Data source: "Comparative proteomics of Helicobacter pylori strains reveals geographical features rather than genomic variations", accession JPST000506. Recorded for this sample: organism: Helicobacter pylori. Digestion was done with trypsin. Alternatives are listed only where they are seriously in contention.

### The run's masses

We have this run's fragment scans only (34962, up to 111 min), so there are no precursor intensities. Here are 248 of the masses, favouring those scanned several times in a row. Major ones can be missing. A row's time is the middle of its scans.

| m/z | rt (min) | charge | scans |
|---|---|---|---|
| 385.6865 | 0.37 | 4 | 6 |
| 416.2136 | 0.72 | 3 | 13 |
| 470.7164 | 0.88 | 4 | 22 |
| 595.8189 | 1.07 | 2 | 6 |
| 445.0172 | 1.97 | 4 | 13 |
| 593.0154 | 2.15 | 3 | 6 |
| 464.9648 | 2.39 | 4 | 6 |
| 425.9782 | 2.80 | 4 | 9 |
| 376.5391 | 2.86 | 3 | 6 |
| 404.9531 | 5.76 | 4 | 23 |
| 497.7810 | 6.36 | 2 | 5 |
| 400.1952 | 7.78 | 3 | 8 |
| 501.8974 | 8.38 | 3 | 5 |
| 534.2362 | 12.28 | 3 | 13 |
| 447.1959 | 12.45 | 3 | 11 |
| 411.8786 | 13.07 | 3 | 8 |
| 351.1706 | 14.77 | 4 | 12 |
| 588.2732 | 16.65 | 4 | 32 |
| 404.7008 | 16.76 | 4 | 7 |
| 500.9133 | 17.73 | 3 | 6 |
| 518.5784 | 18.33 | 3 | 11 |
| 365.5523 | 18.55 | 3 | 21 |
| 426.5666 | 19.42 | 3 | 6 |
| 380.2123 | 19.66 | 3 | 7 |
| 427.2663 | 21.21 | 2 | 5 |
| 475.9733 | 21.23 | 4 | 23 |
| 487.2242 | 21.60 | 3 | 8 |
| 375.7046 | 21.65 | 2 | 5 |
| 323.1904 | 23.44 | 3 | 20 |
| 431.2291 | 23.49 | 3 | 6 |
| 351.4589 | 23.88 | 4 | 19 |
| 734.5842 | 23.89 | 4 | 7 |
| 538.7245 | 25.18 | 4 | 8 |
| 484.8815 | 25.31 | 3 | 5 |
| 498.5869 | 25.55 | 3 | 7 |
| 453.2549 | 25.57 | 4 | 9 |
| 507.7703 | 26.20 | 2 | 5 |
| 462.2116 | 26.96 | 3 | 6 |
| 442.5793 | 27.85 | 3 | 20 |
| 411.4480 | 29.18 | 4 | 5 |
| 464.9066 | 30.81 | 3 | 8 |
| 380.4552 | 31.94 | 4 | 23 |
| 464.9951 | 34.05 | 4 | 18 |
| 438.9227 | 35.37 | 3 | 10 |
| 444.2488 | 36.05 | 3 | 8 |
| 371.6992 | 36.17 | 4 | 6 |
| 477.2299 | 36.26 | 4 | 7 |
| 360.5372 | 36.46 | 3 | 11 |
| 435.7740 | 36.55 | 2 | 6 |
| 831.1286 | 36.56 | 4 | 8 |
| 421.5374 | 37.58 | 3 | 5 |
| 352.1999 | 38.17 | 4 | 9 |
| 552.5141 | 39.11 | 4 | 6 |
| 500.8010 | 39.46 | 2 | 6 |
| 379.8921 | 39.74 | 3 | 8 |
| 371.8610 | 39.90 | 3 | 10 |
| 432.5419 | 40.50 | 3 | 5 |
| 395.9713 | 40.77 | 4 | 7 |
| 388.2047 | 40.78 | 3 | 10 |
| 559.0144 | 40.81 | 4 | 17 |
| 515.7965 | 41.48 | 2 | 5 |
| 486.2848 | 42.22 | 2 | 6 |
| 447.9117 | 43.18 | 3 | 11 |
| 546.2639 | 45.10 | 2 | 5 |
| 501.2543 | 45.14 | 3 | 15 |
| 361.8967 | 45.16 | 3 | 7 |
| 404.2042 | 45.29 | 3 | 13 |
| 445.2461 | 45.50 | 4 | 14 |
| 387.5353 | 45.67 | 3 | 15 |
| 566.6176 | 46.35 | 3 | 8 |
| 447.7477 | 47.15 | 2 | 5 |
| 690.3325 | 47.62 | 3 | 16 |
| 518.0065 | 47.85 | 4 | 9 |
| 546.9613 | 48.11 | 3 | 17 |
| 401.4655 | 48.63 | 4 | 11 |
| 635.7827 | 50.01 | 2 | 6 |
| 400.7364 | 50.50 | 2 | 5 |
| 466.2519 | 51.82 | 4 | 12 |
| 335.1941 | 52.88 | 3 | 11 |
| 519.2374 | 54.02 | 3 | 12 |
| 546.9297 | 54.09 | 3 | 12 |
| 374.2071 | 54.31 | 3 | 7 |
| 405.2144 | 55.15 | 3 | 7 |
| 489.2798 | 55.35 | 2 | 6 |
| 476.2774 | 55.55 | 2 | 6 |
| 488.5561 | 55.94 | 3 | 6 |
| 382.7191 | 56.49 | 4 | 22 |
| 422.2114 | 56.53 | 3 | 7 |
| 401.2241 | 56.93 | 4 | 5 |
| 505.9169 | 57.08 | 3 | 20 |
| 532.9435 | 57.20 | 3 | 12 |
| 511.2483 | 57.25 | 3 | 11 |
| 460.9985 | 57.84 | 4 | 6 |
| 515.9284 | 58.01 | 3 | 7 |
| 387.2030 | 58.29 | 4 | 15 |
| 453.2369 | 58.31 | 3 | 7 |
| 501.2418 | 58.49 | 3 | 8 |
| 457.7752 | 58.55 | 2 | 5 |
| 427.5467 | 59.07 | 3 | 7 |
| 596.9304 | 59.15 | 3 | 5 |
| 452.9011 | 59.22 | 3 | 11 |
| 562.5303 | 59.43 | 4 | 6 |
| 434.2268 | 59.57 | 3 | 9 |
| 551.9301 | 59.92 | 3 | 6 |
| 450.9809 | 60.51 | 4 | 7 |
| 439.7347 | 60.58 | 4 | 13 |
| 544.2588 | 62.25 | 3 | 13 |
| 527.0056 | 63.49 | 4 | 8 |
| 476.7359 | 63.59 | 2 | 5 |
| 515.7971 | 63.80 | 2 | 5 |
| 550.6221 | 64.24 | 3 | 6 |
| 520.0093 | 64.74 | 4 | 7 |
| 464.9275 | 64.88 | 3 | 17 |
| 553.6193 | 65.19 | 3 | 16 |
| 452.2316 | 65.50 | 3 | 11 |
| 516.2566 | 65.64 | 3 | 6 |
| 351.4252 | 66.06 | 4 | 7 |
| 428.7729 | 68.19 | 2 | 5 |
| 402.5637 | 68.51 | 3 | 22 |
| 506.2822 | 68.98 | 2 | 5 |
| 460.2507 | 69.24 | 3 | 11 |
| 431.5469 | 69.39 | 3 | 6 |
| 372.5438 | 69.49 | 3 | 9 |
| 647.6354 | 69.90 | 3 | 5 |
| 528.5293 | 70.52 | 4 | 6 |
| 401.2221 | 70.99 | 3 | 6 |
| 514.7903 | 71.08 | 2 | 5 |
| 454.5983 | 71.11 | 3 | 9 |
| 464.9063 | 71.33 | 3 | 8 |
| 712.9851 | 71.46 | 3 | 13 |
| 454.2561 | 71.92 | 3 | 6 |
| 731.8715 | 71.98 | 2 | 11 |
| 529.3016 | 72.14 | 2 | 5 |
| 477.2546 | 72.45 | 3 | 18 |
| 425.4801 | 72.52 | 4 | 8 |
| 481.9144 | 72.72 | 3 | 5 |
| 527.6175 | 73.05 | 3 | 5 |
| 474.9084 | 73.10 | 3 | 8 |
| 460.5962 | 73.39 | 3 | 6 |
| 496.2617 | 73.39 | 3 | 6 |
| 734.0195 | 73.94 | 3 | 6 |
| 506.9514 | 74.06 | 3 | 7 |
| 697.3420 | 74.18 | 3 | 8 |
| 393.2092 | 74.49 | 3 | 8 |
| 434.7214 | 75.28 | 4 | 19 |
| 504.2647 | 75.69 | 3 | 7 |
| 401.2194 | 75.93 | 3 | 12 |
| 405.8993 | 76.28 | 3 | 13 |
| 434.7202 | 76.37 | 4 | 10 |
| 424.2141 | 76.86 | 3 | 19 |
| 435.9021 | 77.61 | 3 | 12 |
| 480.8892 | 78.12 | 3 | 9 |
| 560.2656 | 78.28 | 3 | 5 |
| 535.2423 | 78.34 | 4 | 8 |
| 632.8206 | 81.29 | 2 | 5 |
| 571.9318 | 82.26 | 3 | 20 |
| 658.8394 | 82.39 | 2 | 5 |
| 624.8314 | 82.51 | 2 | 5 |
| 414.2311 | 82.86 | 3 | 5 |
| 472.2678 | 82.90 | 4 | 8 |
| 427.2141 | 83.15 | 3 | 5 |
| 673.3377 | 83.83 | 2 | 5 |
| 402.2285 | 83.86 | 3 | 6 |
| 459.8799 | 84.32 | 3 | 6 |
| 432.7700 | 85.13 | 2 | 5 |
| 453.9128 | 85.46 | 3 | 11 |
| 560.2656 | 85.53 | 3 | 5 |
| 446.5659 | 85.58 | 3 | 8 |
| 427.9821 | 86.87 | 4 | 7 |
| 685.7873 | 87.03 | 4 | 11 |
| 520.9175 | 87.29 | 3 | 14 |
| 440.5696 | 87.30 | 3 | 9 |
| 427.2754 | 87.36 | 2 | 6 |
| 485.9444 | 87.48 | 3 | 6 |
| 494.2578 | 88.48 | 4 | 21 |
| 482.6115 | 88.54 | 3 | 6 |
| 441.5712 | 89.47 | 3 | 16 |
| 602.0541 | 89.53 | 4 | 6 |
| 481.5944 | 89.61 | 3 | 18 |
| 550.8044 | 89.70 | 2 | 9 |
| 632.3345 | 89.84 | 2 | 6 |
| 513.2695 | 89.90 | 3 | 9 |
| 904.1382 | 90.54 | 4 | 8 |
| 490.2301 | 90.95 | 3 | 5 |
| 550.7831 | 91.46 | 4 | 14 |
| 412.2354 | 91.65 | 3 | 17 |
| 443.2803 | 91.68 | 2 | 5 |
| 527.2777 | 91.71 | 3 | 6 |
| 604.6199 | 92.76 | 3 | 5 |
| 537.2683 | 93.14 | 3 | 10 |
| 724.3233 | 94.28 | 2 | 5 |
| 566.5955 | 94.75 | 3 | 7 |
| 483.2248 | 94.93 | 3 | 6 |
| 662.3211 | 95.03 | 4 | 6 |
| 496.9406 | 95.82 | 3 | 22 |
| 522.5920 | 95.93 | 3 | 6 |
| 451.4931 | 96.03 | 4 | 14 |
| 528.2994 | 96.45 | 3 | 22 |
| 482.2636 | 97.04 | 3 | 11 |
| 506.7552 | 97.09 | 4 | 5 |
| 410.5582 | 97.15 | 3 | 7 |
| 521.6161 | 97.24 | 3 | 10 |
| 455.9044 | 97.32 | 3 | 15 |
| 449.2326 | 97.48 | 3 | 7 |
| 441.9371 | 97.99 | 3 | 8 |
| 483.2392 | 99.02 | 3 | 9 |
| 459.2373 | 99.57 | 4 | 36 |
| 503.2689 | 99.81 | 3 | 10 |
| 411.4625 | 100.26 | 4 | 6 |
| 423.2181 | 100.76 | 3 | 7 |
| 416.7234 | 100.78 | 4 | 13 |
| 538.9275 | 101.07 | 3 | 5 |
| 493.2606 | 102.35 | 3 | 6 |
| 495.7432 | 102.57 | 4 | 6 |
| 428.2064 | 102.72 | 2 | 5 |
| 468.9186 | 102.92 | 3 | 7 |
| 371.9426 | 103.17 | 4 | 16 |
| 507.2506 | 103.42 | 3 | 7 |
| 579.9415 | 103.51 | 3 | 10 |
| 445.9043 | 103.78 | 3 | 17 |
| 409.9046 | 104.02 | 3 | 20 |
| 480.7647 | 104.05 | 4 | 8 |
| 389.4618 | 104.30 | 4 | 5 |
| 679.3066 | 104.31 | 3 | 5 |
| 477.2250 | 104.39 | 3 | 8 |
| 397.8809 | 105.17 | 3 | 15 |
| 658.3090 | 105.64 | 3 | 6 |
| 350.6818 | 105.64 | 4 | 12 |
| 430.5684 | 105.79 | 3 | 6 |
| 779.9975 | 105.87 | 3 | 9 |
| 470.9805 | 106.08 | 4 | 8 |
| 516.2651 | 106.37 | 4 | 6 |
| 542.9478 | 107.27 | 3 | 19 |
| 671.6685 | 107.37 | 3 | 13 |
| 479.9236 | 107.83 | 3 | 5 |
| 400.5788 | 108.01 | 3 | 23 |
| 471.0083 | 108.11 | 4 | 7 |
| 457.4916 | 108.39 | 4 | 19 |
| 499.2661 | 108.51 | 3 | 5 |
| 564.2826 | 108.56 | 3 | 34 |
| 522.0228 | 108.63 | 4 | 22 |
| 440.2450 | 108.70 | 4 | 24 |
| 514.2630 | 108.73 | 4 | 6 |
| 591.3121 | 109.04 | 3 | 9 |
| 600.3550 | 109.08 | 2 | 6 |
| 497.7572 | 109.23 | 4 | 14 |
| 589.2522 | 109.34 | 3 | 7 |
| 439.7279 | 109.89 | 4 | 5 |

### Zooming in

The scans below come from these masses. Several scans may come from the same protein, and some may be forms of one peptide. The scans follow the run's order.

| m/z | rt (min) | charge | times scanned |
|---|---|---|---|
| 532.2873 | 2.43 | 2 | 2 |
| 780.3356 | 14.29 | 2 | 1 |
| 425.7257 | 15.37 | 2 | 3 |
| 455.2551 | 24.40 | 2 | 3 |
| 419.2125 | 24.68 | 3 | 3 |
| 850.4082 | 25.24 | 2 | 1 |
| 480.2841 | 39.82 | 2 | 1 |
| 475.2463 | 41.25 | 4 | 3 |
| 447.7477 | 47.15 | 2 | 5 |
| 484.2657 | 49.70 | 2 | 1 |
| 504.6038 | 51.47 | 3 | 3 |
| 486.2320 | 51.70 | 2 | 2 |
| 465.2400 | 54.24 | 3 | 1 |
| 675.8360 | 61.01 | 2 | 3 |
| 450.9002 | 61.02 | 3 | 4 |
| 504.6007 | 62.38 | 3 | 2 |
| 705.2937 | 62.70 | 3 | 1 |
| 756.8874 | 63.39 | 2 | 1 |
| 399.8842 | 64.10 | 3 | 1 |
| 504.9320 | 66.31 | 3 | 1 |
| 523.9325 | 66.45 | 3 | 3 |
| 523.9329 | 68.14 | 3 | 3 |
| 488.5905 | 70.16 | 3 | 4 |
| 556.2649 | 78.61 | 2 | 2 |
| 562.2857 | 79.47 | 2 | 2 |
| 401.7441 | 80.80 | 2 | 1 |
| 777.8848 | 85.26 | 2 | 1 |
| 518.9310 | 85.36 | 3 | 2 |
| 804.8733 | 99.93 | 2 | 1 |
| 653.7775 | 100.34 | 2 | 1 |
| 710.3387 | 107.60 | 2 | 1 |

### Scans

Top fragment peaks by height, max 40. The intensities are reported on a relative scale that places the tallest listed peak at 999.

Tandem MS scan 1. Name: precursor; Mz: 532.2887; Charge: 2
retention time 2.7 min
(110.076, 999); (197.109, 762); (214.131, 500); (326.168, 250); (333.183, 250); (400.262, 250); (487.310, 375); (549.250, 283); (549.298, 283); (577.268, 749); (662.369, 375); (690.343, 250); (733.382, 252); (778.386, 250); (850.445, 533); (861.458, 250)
Peak labels: 850.445 -> y7, 214.131 -> b2 +GR, 577.268 -> b5 +EYA
Interpretation: GREYALAQR [90%]
From: Phosphoribosylamine--glycine ligase (purD, Q9ZK07)

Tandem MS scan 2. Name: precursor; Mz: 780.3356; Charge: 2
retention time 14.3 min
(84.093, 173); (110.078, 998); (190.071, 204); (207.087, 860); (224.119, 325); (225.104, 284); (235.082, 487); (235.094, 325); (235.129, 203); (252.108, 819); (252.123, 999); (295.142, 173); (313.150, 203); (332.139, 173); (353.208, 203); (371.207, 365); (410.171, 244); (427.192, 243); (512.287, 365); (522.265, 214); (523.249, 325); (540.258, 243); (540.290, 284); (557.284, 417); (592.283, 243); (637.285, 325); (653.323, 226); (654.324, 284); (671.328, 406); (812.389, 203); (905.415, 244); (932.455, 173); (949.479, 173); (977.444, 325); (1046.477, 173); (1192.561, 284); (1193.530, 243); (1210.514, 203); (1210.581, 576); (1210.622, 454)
Peak labels: no ion series assigned
Interpretation: unidentified

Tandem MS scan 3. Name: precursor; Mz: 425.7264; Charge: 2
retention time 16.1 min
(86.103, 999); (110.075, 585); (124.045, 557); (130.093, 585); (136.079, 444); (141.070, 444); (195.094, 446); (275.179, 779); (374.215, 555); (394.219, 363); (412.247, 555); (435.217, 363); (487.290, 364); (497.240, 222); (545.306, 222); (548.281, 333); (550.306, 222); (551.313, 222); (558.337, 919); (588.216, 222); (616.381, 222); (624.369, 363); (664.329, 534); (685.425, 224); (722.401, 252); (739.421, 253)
Peak labels: 374.215 -> y3 +AQR, 487.290 -> y4 +L, 558.337 -> y5 +A, 548.281 -> b5
Interpretation: EYALAQR [98%]
From: Phosphoribosylamine--glycine ligase (purD, Q9ZK07)

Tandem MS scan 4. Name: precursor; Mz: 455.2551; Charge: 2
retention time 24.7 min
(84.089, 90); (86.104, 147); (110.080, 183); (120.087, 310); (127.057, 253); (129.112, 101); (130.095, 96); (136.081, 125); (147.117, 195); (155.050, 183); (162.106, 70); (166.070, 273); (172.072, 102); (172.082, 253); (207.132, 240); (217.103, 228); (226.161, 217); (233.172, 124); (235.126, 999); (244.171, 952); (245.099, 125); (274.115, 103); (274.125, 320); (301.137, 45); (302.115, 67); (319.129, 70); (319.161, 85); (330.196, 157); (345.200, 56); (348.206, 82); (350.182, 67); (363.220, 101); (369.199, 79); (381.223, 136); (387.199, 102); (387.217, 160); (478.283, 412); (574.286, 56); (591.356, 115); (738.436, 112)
Peak labels: 381.223 -> y3 +HPK, 478.283 -> y4 +P, 591.356 -> y5 +I, 738.436 -> y6 +F, 172.072 -> b2 +GN, 302.115 -> b3-17
Interpretation: GNFIPHPK [90%]
From: Fumarate reductase flavoprotein subunit (frdA, Q9ZMP0)

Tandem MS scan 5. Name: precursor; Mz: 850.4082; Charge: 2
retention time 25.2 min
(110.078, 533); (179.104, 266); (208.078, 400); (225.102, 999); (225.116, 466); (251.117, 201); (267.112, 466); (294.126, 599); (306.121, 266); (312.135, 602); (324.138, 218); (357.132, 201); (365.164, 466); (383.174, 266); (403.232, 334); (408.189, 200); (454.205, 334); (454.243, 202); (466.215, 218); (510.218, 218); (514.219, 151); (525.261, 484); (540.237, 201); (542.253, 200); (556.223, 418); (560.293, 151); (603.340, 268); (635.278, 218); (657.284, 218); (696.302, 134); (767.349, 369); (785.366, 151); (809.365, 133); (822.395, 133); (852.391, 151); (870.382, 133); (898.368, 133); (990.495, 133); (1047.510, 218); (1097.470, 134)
Peak labels: 403.232 -> y4, 603.340 -> y6 +SL, 990.495 -> y10, 1047.510 -> y11 +G, 225.102 -> b2 +SH, 312.135 -> b3 +S, 383.174 -> b4 +A, 454.205 -> b5 +A, 767.349 -> b9, 898.368 -> b10 +M, 1097.470 -> b12 +QA, 365.164 -> b4-18, 635.278 -> b7-18, 540.237 -> b12-18^2
Interpretation: SHSAAAQGGMQASLANAK [99%]
From: Fumarate reductase flavoprotein subunit (frdA, Q9ZMP0)

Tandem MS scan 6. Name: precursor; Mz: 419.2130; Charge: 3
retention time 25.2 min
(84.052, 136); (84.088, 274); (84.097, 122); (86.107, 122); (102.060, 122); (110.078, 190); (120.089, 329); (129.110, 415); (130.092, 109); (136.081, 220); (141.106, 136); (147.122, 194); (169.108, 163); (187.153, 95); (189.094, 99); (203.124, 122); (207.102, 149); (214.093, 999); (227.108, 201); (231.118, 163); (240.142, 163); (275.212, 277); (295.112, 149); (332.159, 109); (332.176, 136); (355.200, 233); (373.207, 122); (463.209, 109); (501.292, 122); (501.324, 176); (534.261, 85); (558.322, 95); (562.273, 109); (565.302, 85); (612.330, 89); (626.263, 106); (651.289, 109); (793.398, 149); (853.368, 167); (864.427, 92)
Peak labels: 275.212 -> y2 +KK, 793.398 -> y6, 295.112 -> b2 +FM[+15.9949], 463.209 -> b4 +PA, 626.263 -> b5 +Y, 612.330 -> y5-18, 562.273 -> b5-64
Interpretation: FM[+15.9949]PAYEPEKK [90%]
From: Fumarate reductase flavoprotein subunit (frdA, Q9ZMP0)

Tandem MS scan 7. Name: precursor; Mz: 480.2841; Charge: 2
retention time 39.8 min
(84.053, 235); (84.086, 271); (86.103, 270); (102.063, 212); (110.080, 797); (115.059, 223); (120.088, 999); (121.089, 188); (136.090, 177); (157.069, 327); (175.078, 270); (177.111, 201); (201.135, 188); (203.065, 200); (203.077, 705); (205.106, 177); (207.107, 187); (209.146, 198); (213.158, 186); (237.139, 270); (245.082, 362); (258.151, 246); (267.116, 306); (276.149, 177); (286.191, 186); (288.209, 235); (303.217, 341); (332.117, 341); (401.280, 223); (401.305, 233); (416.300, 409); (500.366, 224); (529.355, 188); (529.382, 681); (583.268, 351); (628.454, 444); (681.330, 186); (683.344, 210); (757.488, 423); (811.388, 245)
Peak labels: 303.217 -> y2 +RK, 416.300 -> y3 +I, 529.382 -> y4 +I, 628.454 -> y5 +V, 757.488 -> y6 +E, 203.065 -> b2 +SD, 286.191 -> y2-17
Interpretation: SDEVIIRK [99%]
From: Large ribosomal subunit protein uL6 (rplF, P56034)

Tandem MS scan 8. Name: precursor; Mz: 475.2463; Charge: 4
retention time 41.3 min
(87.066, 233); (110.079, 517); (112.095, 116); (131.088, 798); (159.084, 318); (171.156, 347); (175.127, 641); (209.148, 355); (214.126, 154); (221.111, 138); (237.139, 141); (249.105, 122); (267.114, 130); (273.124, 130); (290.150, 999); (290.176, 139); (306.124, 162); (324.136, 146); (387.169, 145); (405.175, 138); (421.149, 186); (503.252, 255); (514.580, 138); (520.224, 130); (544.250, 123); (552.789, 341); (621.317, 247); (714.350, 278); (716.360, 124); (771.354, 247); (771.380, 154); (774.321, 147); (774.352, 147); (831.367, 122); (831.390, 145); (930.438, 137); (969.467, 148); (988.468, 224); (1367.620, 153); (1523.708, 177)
Peak labels: 290.150 -> y2 +DR, 405.175 -> y3 +D, 503.252 -> y8^2, 552.789 -> y9^2 +V, 621.317 -> y10^2 +H, 714.350 -> y12^2 +GE, 771.380 -> y13^2 +N, 514.580 -> y13^3, 273.124 -> y2-17, 387.169 -> y3-18, 544.250 -> y4-17, 774.352 -> y6-17, 988.468 -> y8-17, 1523.708 -> y13-18
Interpretation: SAVVNGEHVTITERDDR [90%]
From: a variant or close relative of Fumarate reductase flavoprotein subunit (frdA, Q9ZMP0)

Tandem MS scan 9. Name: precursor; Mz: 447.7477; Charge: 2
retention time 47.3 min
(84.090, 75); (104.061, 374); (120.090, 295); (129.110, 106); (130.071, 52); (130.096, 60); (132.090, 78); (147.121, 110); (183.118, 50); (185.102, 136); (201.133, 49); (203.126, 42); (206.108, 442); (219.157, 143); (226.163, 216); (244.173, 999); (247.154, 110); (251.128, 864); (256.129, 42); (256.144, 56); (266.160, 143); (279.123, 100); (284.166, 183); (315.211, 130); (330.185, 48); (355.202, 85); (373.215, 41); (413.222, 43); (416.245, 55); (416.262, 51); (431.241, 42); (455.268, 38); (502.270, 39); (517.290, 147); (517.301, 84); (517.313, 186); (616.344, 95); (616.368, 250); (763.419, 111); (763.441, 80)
Peak labels: 416.245 -> y4, 517.301 -> y5 +T, 616.368 -> y6 +V, 763.441 -> y7 +F, 373.215 -> y7-18^2
Interpretation: MFVTTAPK [90%]
From: Fumarate reductase flavoprotein subunit (frdA, Q9ZMP0)

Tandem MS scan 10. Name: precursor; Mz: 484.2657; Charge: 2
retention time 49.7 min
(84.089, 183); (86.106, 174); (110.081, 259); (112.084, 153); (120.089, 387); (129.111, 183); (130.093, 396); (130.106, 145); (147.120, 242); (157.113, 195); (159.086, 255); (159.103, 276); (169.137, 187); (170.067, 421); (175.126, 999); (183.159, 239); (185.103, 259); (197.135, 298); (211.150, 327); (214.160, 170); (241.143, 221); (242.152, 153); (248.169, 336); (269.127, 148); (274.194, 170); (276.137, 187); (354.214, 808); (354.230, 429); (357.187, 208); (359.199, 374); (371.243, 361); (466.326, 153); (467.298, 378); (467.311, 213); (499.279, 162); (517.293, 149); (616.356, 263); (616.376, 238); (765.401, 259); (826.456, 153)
Peak labels: 765.401 -> y7, 359.199 -> y3-18
Interpretation: TTGAFLETK [40%]; or another sequence or form [60%]
From: Outer membrane protein (AM496_06810, A0ABD4B4A8), if the peptide is right

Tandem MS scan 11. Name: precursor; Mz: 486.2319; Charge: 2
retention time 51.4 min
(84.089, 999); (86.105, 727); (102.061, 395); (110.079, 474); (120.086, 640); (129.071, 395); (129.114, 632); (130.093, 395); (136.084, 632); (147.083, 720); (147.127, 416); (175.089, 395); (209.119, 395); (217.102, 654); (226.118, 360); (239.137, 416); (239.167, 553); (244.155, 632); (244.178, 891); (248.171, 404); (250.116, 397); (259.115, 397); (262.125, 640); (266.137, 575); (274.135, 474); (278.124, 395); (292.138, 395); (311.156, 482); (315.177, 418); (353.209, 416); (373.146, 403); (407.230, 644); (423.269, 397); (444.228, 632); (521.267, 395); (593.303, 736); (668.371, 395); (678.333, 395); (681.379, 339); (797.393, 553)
Peak labels: 407.230 -> y3 +YPK, 521.267 -> y4 +N, 797.393 -> y6 +EF
Interpretation: SSEFNYPK [90%]
From: Outer membrane protein (AM496_06810, A0ABD4B4A8)

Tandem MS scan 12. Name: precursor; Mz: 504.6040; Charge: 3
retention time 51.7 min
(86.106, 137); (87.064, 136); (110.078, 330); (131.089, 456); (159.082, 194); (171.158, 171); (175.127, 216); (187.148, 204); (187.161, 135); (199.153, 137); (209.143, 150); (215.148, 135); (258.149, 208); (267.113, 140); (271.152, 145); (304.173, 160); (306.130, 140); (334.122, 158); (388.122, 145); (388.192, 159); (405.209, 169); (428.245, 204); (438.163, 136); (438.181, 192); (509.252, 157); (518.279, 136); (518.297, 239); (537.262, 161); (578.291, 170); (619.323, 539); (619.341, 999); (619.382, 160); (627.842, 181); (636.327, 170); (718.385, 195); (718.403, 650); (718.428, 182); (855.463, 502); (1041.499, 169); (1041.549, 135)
Peak labels: 405.209 -> y3 +TER, 518.297 -> y4 +I, 619.341 -> y5 +T, 718.403 -> y6 +V, 855.463 -> y7 +H, 428.245 -> y7^2, 1041.549 -> y9 +GE, 578.291 -> y10^2 +N, 258.149 -> b3 +SAV, 619.323 -> y11-17^2
Interpretation: SAVVNGEHVTITER [99%]
From: a variant or close relative of Fumarate reductase flavoprotein subunit (frdA, Q9ZMP0)

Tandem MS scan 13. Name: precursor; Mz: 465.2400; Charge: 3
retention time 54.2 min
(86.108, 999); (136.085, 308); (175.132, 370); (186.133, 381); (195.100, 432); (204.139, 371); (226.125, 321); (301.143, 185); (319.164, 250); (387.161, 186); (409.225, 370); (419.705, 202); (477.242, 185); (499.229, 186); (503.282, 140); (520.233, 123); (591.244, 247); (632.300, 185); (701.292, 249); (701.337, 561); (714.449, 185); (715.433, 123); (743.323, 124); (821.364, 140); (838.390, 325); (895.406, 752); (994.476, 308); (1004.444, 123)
Peak labels: 409.225 -> y3 +AYR, 701.337 -> y5 +YE, 838.390 -> y6 +H, 419.705 -> y6^2, 895.406 -> y7 +G, 994.476 -> y8 +V, 821.364 -> y6-17, 632.300 -> y11-17^2
Interpretation: IANTVGHYEAYR [90%]
From: site-specific DNA-methyltransferase (adenine-specific) (fokIM_2, A0AAD1DAA5)

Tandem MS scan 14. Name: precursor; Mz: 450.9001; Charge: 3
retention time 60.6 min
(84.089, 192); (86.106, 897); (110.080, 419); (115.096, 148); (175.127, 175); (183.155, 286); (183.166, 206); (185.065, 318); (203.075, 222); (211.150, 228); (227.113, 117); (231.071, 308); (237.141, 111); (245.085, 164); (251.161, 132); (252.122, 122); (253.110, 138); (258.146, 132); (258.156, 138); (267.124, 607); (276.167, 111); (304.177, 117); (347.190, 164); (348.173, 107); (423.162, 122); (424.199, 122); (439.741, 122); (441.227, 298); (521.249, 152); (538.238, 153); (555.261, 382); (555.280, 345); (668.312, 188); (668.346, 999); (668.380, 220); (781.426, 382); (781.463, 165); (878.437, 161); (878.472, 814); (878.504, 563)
Peak labels: 441.227 -> y3 +HER, 555.261 -> y4 +N, 668.346 -> y5 +L, 781.426 -> y6 +I, 878.472 -> y7 +P, 439.741 -> y7^2, 424.199 -> y3-17, 538.238 -> y4-17
Interpretation: IDDEPILNHER [95%]
From: Pyruvate flavodoxin oxidoreductase subunit gamma (porG, A0A1Q4N5G2)

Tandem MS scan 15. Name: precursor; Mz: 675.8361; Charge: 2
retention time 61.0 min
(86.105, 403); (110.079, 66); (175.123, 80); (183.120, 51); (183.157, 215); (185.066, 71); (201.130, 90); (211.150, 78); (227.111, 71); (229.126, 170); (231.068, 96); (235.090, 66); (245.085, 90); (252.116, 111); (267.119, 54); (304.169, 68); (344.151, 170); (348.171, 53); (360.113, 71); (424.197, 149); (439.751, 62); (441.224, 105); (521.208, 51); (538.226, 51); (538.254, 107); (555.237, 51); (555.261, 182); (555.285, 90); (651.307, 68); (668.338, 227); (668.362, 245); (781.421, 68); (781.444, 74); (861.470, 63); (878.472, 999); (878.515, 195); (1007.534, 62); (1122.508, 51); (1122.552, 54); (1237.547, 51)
Same neutral mass as scan 14, at another charge and at about the same time. Recurring here: scan 14's y3, y4, y5, y6, y7 and y7^2.
Peak labels: 441.224 -> y3 +HER, 555.261 -> y4 +N, 668.338 -> y5 +L, 781.421 -> y6 +I, 878.472 -> y7 +P, 439.751 -> y7^2, 1007.534 -> y8 +E, 1122.552 -> y9 +D, 344.151 -> b3 +IDD, 424.197 -> y3-17, 861.470 -> y7-17
Interpretation: IDDEPILNHER [99%]
From: Pyruvate flavodoxin oxidoreductase subunit gamma (porG, A0A1Q4N5G2)

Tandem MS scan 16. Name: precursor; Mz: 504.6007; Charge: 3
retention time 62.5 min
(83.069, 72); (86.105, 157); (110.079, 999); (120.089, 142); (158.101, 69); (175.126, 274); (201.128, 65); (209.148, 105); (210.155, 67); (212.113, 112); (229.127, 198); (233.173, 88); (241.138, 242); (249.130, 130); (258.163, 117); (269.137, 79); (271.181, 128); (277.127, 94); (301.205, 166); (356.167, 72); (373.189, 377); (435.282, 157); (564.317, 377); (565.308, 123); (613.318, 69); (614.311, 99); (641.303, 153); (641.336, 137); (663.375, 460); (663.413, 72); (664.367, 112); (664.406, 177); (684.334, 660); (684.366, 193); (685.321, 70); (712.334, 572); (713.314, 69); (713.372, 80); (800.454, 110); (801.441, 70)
Peak labels: 564.317 -> y4, 663.375 -> y5 +V, 800.454 -> y6 +H, 373.189 -> b3 +TRD, 641.303 -> b6 +PNG, 712.334 -> b7 +A, 271.181 -> y2-17
Interpretation: TRDPNGAHVEFLR [90%]
From: a variant or close relative of Phospho-2-dehydro-3-deoxyheptonate aldolase (RGC53_02230, A0AAW8XEU9)

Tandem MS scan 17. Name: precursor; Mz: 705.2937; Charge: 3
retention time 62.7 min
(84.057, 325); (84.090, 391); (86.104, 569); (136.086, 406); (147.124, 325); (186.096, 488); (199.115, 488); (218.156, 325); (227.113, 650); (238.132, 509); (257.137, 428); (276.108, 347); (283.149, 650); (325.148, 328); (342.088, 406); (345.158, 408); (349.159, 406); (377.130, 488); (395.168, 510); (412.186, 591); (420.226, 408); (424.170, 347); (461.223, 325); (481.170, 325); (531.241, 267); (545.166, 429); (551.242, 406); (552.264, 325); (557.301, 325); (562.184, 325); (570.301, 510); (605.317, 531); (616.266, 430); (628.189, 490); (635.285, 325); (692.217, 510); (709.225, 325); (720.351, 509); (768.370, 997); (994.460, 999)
Peak labels: 420.226 -> y4, 768.370 -> y7 +YGQ, 994.460 -> y9 +PE, 562.184 -> b5, 709.225 -> b6 +M[+15.9949], 545.166 -> b5-17
Interpretation: DNM[+15.9949]QGM[+15.9949]PANEPEYGQAMAK [90%]
From: a variant or close relative of Fumarate reductase flavoprotein subunit (frdA, Q9ZMP0)

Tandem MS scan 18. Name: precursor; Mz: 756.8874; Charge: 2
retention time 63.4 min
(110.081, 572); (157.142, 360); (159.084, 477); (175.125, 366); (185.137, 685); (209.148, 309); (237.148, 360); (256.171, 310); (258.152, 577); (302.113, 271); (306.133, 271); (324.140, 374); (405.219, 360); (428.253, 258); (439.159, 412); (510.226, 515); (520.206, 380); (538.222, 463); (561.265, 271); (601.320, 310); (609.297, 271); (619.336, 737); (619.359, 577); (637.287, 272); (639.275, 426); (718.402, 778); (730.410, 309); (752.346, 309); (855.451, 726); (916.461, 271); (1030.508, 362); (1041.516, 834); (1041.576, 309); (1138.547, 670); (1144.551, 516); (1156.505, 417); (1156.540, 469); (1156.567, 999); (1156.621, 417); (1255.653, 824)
Peak labels: 619.336 -> y5, 718.402 -> y6 +V, 1041.516 -> y9 +GEH, 1156.567 -> y10 +N[+0.9840], 601.320 -> y5-18, 1138.547 -> y10-18, 439.159 -> internal N[+0.9840]GEH
Interpretation: SAVVN[+0.9840]GEHVTITER [45%]; or another sequence or form [55%]
From: a variant or close relative of Fumarate reductase flavoprotein subunit (frdA, Q9ZMP0), if the peptide is right

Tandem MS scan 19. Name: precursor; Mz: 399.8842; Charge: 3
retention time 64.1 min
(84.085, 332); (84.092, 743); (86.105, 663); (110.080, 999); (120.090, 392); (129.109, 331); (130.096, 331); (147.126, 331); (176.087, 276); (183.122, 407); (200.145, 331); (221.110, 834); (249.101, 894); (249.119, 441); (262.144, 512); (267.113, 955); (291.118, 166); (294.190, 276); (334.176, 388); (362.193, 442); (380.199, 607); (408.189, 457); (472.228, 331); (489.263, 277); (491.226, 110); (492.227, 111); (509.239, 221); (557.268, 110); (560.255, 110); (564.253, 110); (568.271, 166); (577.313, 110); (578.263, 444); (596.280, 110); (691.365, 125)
Peak labels: 262.144 -> y2 +DK, 267.113 -> b2 +EH, 380.199 -> b3 +I, 509.239 -> b4 +E, 596.280 -> b5 +S, 249.101 -> b2-18, 362.193 -> b3-18, 491.226 -> b4-18, 578.263 -> b5-18
Interpretation: EHIESLNLDK [99%]
From: site-specific DNA-methyltransferase (adenine-specific) (fokIM_2, A0AAD1DAA5)

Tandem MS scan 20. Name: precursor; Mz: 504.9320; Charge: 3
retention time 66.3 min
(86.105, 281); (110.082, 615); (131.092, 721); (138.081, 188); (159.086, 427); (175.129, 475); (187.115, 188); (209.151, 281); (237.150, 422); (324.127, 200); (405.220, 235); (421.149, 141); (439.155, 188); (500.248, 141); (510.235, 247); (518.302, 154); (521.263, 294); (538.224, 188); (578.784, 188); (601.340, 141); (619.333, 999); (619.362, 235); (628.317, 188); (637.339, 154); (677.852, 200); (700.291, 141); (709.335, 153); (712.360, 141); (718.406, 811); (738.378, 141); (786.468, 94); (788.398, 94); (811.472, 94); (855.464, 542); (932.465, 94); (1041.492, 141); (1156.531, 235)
Compared with scan 12, the neutral mass is about 0.98 Da heavier. Recurring here: that scan's y4, y5, y6 and y7. Moved by the same mass, divided by the ion's charge: that scan's y10^2 to 578.784.
Peak labels: 518.302 -> y4, 619.333 -> y5 +T, 718.406 -> y6 +V, 855.464 -> y7 +H, 521.263 -> y9^2 +GE, 578.784 -> y10^2 +N[+0.9840], 628.317 -> y11^2 +V, 677.852 -> y12^2 +V, 601.340 -> y5-18, 324.127 -> internal GEH, 439.155 -> internal N[+0.9840]GEH
Interpretation: SAVVN[+0.9840]GEHVTITER [98%]
From: a variant or close relative of Fumarate reductase flavoprotein subunit (frdA, Q9ZMP0)

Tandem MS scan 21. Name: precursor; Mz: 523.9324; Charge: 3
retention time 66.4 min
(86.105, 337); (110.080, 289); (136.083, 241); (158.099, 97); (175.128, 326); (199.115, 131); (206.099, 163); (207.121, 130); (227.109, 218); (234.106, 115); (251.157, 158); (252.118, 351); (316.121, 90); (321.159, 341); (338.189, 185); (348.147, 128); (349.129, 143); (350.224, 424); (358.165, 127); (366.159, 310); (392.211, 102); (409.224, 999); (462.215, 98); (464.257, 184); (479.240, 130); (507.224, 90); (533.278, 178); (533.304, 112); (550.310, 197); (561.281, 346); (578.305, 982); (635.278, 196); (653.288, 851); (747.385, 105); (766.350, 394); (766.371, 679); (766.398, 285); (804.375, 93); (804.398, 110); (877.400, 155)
Peak labels: 338.189 -> y2 +YR, 409.224 -> y3 +A, 653.288 -> y5 +ED, 766.371 -> y6 +L, 350.224 -> b3 +VLH, 464.257 -> b4 +N, 578.305 -> b5 +N, 804.398 -> b7 +PE, 321.159 -> y2-17, 507.224 -> y4-17, 635.278 -> y5-18, 877.400 -> y7-18, 561.281 -> b5-17, 550.310 -> a5, 479.240 -> internal LHNN
Interpretation: VLHNNPELEDAYR [99%]
From: Fumarate reductase flavoprotein subunit (frdA, Q9ZMP0)

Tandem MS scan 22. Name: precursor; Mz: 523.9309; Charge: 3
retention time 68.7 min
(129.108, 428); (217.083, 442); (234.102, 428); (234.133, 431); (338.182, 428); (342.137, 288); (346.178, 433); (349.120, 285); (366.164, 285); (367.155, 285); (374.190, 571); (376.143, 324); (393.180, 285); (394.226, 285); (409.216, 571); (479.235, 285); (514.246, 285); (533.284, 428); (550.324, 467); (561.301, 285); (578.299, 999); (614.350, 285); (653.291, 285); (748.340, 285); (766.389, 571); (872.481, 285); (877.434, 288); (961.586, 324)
Same precursor as scan 21, but 2 min later. Recurring here: scan 21's b5, y2, y3 and y5.
Peak labels: 338.182 -> y2 +YR, 409.216 -> y3 +A, 653.291 -> y5 +ED, 578.299 -> b5, 479.235 -> internal LHNN
Interpretation: VLHNNPELEDAYR [90%]
From: Fumarate reductase flavoprotein subunit (frdA, Q9ZMP0)

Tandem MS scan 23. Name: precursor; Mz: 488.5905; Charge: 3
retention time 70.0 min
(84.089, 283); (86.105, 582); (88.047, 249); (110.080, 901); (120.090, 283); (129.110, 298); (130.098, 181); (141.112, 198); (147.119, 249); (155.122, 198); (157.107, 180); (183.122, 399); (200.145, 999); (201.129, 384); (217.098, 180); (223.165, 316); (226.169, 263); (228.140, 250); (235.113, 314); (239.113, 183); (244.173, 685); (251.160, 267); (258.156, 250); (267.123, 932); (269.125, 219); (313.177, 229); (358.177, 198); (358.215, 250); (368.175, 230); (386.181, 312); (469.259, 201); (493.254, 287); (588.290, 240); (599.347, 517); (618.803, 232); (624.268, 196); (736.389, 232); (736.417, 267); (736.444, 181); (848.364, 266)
Peak labels: 358.215 -> y3 +NPK, 599.347 -> y5 +IQ, 736.417 -> y6 +H, 618.803 -> y10^2, 848.364 -> b7-17
Interpretation: NLDFTHHIQNPK [90%]
From: Methyl-accepting chemotaxis protein (TlpA) (A0A6F8EBP9)

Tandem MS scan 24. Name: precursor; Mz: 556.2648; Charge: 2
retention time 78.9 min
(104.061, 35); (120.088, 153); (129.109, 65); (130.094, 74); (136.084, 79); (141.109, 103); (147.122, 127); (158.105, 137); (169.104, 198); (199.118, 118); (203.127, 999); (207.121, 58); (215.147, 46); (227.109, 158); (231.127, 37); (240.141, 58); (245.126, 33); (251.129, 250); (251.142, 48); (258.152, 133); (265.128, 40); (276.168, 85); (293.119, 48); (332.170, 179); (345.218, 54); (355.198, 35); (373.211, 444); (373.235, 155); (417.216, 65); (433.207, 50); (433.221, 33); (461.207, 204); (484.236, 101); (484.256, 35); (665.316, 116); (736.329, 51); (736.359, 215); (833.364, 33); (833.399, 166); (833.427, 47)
Peak labels: 373.211 -> y3 +PEK, 665.316 -> y5 +YE, 736.359 -> y6 +A, 833.399 -> y7 +P, 355.198 -> y3-18, 484.236 -> y4-18
Interpretation: FMPAYEPEK [99%]
From: Fumarate reductase flavoprotein subunit (frdA, Q9ZMP0)

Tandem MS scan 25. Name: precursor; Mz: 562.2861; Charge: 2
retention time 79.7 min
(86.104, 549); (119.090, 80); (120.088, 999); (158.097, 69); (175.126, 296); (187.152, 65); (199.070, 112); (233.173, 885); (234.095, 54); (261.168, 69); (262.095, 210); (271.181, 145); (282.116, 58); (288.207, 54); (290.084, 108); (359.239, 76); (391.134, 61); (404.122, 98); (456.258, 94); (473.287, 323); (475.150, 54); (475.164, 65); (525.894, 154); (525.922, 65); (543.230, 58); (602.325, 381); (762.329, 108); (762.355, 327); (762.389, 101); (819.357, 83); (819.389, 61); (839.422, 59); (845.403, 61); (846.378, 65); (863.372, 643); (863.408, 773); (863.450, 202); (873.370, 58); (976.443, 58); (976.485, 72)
Peak labels: 288.207 -> y2 +LR, 359.239 -> y3 +A, 473.287 -> y4 +N, 602.325 -> y5 +E, 762.355 -> y6 +C[+57.0215], 863.408 -> y7 +T, 976.485 -> y8 +I, 271.181 -> y2-17, 456.258 -> y4-17, 845.403 -> y7-18, 846.378 -> y7-17, 404.122 -> internal C[+57.0215]EN
Interpretation: FITC[+57.0215]ENALR [99%]
From: Biotin synthase (bioB, O25956)

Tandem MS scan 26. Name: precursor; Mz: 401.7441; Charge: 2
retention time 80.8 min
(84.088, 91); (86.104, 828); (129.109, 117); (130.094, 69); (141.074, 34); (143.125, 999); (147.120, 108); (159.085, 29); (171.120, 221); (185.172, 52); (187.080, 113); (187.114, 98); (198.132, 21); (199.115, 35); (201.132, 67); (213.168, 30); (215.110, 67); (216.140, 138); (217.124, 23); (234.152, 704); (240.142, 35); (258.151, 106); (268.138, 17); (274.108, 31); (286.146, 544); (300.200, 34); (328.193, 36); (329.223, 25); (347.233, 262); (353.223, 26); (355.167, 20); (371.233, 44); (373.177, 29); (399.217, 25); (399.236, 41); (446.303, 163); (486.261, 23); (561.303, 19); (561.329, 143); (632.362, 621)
Peak labels: 347.233 -> y3 +ISK, 446.303 -> y4 +V, 561.329 -> y5 +D, 632.362 -> y6 +A, 329.223 -> y3-18
Interpretation: GLADVISK [98%]
From: Pyruvate flavodoxin oxidoreductase subunit gamma (porG, A0A1Q4N5G2)

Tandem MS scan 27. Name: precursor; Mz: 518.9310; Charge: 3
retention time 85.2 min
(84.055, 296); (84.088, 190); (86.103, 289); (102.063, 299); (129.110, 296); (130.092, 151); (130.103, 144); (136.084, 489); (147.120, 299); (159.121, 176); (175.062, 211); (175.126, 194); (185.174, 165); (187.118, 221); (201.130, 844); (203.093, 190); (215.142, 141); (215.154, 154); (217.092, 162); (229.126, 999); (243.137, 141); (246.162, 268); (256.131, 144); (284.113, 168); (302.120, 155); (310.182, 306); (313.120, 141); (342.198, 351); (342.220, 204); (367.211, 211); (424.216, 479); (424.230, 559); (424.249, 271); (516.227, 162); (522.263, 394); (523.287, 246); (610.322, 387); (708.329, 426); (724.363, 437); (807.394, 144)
Peak labels: 310.182 -> y2 +YK, 424.216 -> y4 +GG, 523.287 -> y5 +V, 610.322 -> y6 +S, 724.363 -> y7 +N, 342.198 -> b3 +VEI
Interpretation: VEIVSSSENSVGGYK [90%]
From: Peptide chain release factor 1 (prfA, A0A4Y4X1K8)

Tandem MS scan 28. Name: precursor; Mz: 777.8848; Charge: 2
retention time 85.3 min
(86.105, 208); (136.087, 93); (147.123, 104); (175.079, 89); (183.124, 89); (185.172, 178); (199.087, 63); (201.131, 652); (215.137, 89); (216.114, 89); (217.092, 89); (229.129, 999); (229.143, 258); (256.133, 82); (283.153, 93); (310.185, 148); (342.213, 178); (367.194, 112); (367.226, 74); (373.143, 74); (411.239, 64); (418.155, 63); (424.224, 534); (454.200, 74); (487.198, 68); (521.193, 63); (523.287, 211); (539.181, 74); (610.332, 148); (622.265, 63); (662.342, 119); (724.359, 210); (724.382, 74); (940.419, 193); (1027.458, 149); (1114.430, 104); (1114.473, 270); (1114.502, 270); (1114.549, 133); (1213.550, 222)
The same neutral mass as scan 27, at another charge and at about the same time. Recurring here: scan 27's y4, y5 and y7.
Peak labels: 367.194 -> y3 +GYK, 424.224 -> y4 +G, 523.287 -> y5 +V, 724.359 -> y7 +NS, 940.419 -> y9 +SE, 1027.458 -> y10 +S, 1114.502 -> y11 +S, 1213.550 -> y12 +V, 418.155 -> internal SSEN
Interpretation: VEIVSSSENSVGGYK [99%]
From: Peptide chain release factor 1 (prfA, A0A4Y4X1K8)

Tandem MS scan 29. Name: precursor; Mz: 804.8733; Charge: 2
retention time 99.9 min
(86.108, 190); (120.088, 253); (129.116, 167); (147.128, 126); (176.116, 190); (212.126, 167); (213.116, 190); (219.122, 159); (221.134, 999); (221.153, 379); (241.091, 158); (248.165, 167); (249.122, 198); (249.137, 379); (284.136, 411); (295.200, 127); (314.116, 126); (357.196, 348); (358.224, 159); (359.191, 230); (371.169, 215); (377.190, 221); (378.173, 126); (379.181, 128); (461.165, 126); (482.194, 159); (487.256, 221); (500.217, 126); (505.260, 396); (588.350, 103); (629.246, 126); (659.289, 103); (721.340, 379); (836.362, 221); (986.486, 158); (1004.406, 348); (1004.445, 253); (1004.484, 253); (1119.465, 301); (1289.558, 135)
Peak labels: 248.165 -> y2 +TK, 505.260 -> y4 +EQ, 721.340 -> y6 +SE, 836.362 -> y7 +D, 1004.445 -> y9 +PA, 1119.465 -> y10 +D, 249.122 -> b2 +TF, 359.191 -> y3-17, 487.256 -> y4-18
Interpretation: TFAGIDPADSEEQTK [99%]
From: Fumarate reductase flavoprotein subunit (frdA, Q9ZMP0)

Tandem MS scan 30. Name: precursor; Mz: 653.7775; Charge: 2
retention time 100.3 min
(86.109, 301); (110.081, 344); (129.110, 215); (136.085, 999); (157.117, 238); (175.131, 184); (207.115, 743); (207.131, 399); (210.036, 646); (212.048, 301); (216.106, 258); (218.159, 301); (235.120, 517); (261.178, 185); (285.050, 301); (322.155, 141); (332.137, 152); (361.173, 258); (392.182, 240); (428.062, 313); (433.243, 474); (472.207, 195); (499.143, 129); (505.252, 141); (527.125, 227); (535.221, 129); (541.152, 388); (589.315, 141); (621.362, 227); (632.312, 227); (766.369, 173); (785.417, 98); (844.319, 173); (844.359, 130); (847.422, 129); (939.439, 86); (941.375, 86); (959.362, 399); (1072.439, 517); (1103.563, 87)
Peak labels: no ion series assigned
Interpretation: no confident match

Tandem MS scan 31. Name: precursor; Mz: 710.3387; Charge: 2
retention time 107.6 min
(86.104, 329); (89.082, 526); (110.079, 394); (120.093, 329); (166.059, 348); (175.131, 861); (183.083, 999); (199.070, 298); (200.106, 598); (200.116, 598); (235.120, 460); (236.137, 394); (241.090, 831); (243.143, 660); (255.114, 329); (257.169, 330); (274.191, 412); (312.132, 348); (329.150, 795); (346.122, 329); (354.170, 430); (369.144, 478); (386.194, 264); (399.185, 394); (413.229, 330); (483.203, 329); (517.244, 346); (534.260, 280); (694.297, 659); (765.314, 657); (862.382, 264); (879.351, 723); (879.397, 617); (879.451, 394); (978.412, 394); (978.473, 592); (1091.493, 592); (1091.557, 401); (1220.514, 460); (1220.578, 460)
Peak labels: 274.191 -> y2 +VR, 534.260 -> y4 +ME, 694.297 -> y5 +C[+57.0215], 879.397 -> y7 +NA, 978.473 -> y8 +V, 1091.557 -> y9 +L, 1220.578 -> y10 +E, 200.106 -> b2 +AQ, 329.150 -> b3 +E, 517.244 -> y4-17, 862.382 -> y7-17, 346.122 -> internal NAC[+57.0215]
Interpretation: AQELVNAC[+57.0215]MEVR [99%]
From: Hydrogenase formation protein HypD (hypD, A0AAC8N0M0)

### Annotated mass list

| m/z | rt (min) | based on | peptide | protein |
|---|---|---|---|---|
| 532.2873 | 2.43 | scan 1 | GREYALAQR | purD |
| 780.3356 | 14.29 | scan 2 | unknown | - |
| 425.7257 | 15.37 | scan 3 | EYALAQR | purD |
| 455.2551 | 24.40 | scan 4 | GNFIPHPK | frdA |
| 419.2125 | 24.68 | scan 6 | FM[+15.9949]PAYEPEKK | frdA |
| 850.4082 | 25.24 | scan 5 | SHSAAAQGGMQASLANAK | frdA |
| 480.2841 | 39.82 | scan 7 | SDEVIIRK | rplF |
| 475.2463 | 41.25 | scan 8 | SAVVNGEHVTITERDDR | a variant or close relative of frdA |
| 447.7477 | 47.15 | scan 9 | MFVTTAPK | frdA |
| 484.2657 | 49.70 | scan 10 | TTGAFLETK (only a guess) | Outer membrane protein (A0ABD4B4A8), if the peptide is right |
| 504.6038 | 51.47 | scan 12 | SAVVNGEHVTITER | a variant or close relative of frdA |
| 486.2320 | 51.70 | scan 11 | SSEFNYPK | Outer membrane protein (A0ABD4B4A8) |
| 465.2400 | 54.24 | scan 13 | IANTVGHYEAYR | site-specific DNA-methyltransferase (adenine-specific) (A0AAD1DAA5) |
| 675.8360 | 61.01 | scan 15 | IDDEPILNHER | porG |
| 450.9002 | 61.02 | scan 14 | IDDEPILNHER | porG |
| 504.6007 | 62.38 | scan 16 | TRDPNGAHVEFLR | a variant or close relative of Phospho-2-dehydro-3-deoxyheptonate aldolase (A0AAW8XEU9) |
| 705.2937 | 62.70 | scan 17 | DNM[+15.9949]QGM[+15.9949]PANEPEYGQAMAK | a variant or close relative of frdA |
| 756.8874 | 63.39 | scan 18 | SAVVN[+0.9840]GEHVTITER (only a guess) | a variant or close relative of frdA, if the peptide is right |
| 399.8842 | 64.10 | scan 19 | EHIESLNLDK | site-specific DNA-methyltransferase (adenine-specific) (A0AAD1DAA5) |
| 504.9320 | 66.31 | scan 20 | SAVVN[+0.9840]GEHVTITER | a variant or close relative of frdA |
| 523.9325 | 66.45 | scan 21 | VLHNNPELEDAYR | frdA |
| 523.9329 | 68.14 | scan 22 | VLHNNPELEDAYR | frdA |
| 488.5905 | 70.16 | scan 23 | NLDFTHHIQNPK | Methyl-accepting chemotaxis protein (TlpA) (A0A6F8EBP9) |
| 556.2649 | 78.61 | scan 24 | FMPAYEPEK | frdA |
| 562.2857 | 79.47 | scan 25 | FITC[+57.0215]ENALR | bioB |
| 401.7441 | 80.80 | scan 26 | GLADVISK | porG |
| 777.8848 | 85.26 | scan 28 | VEIVSSSENSVGGYK | prfA |
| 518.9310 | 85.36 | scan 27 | VEIVSSSENSVGGYK | prfA |
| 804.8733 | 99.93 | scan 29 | TFAGIDPADSEEQTK | frdA |
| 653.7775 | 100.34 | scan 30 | unknown | - |
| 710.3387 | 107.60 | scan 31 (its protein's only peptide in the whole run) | AQELVNAC[+57.0215]MEVR | hypD (rests on one peptide) |

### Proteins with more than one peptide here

- Scans 1 and 3: 2 peptides of Phosphoribosylamine--glycine ligase (purD, Q9ZK07). These scans cover residues 16-24 of its 424 residues.
- Scans 4, 5, 6, 8, 9, 12, 17, 20, 21, 22, 24 and 29: 10 peptides of Fumarate reductase flavoprotein subunit (frdA, Q9ZMP0) or of its close relatives. Scan 18 may belong here too.
- Scans 13 and 19: 2 peptides of site-specific DNA-methyltransferase (adenine-specific) (fokIM_2, A0AAD1DAA5). These scans cover residues 124-133 and 150-161 of its 333 residues.
- Scans 14, 15 and 26: 2 peptides of Pyruvate flavodoxin oxidoreductase subunit gamma (porG, A0A1Q4N5G2). These scans cover residues 20-27 and 53-63 of its 186 residues.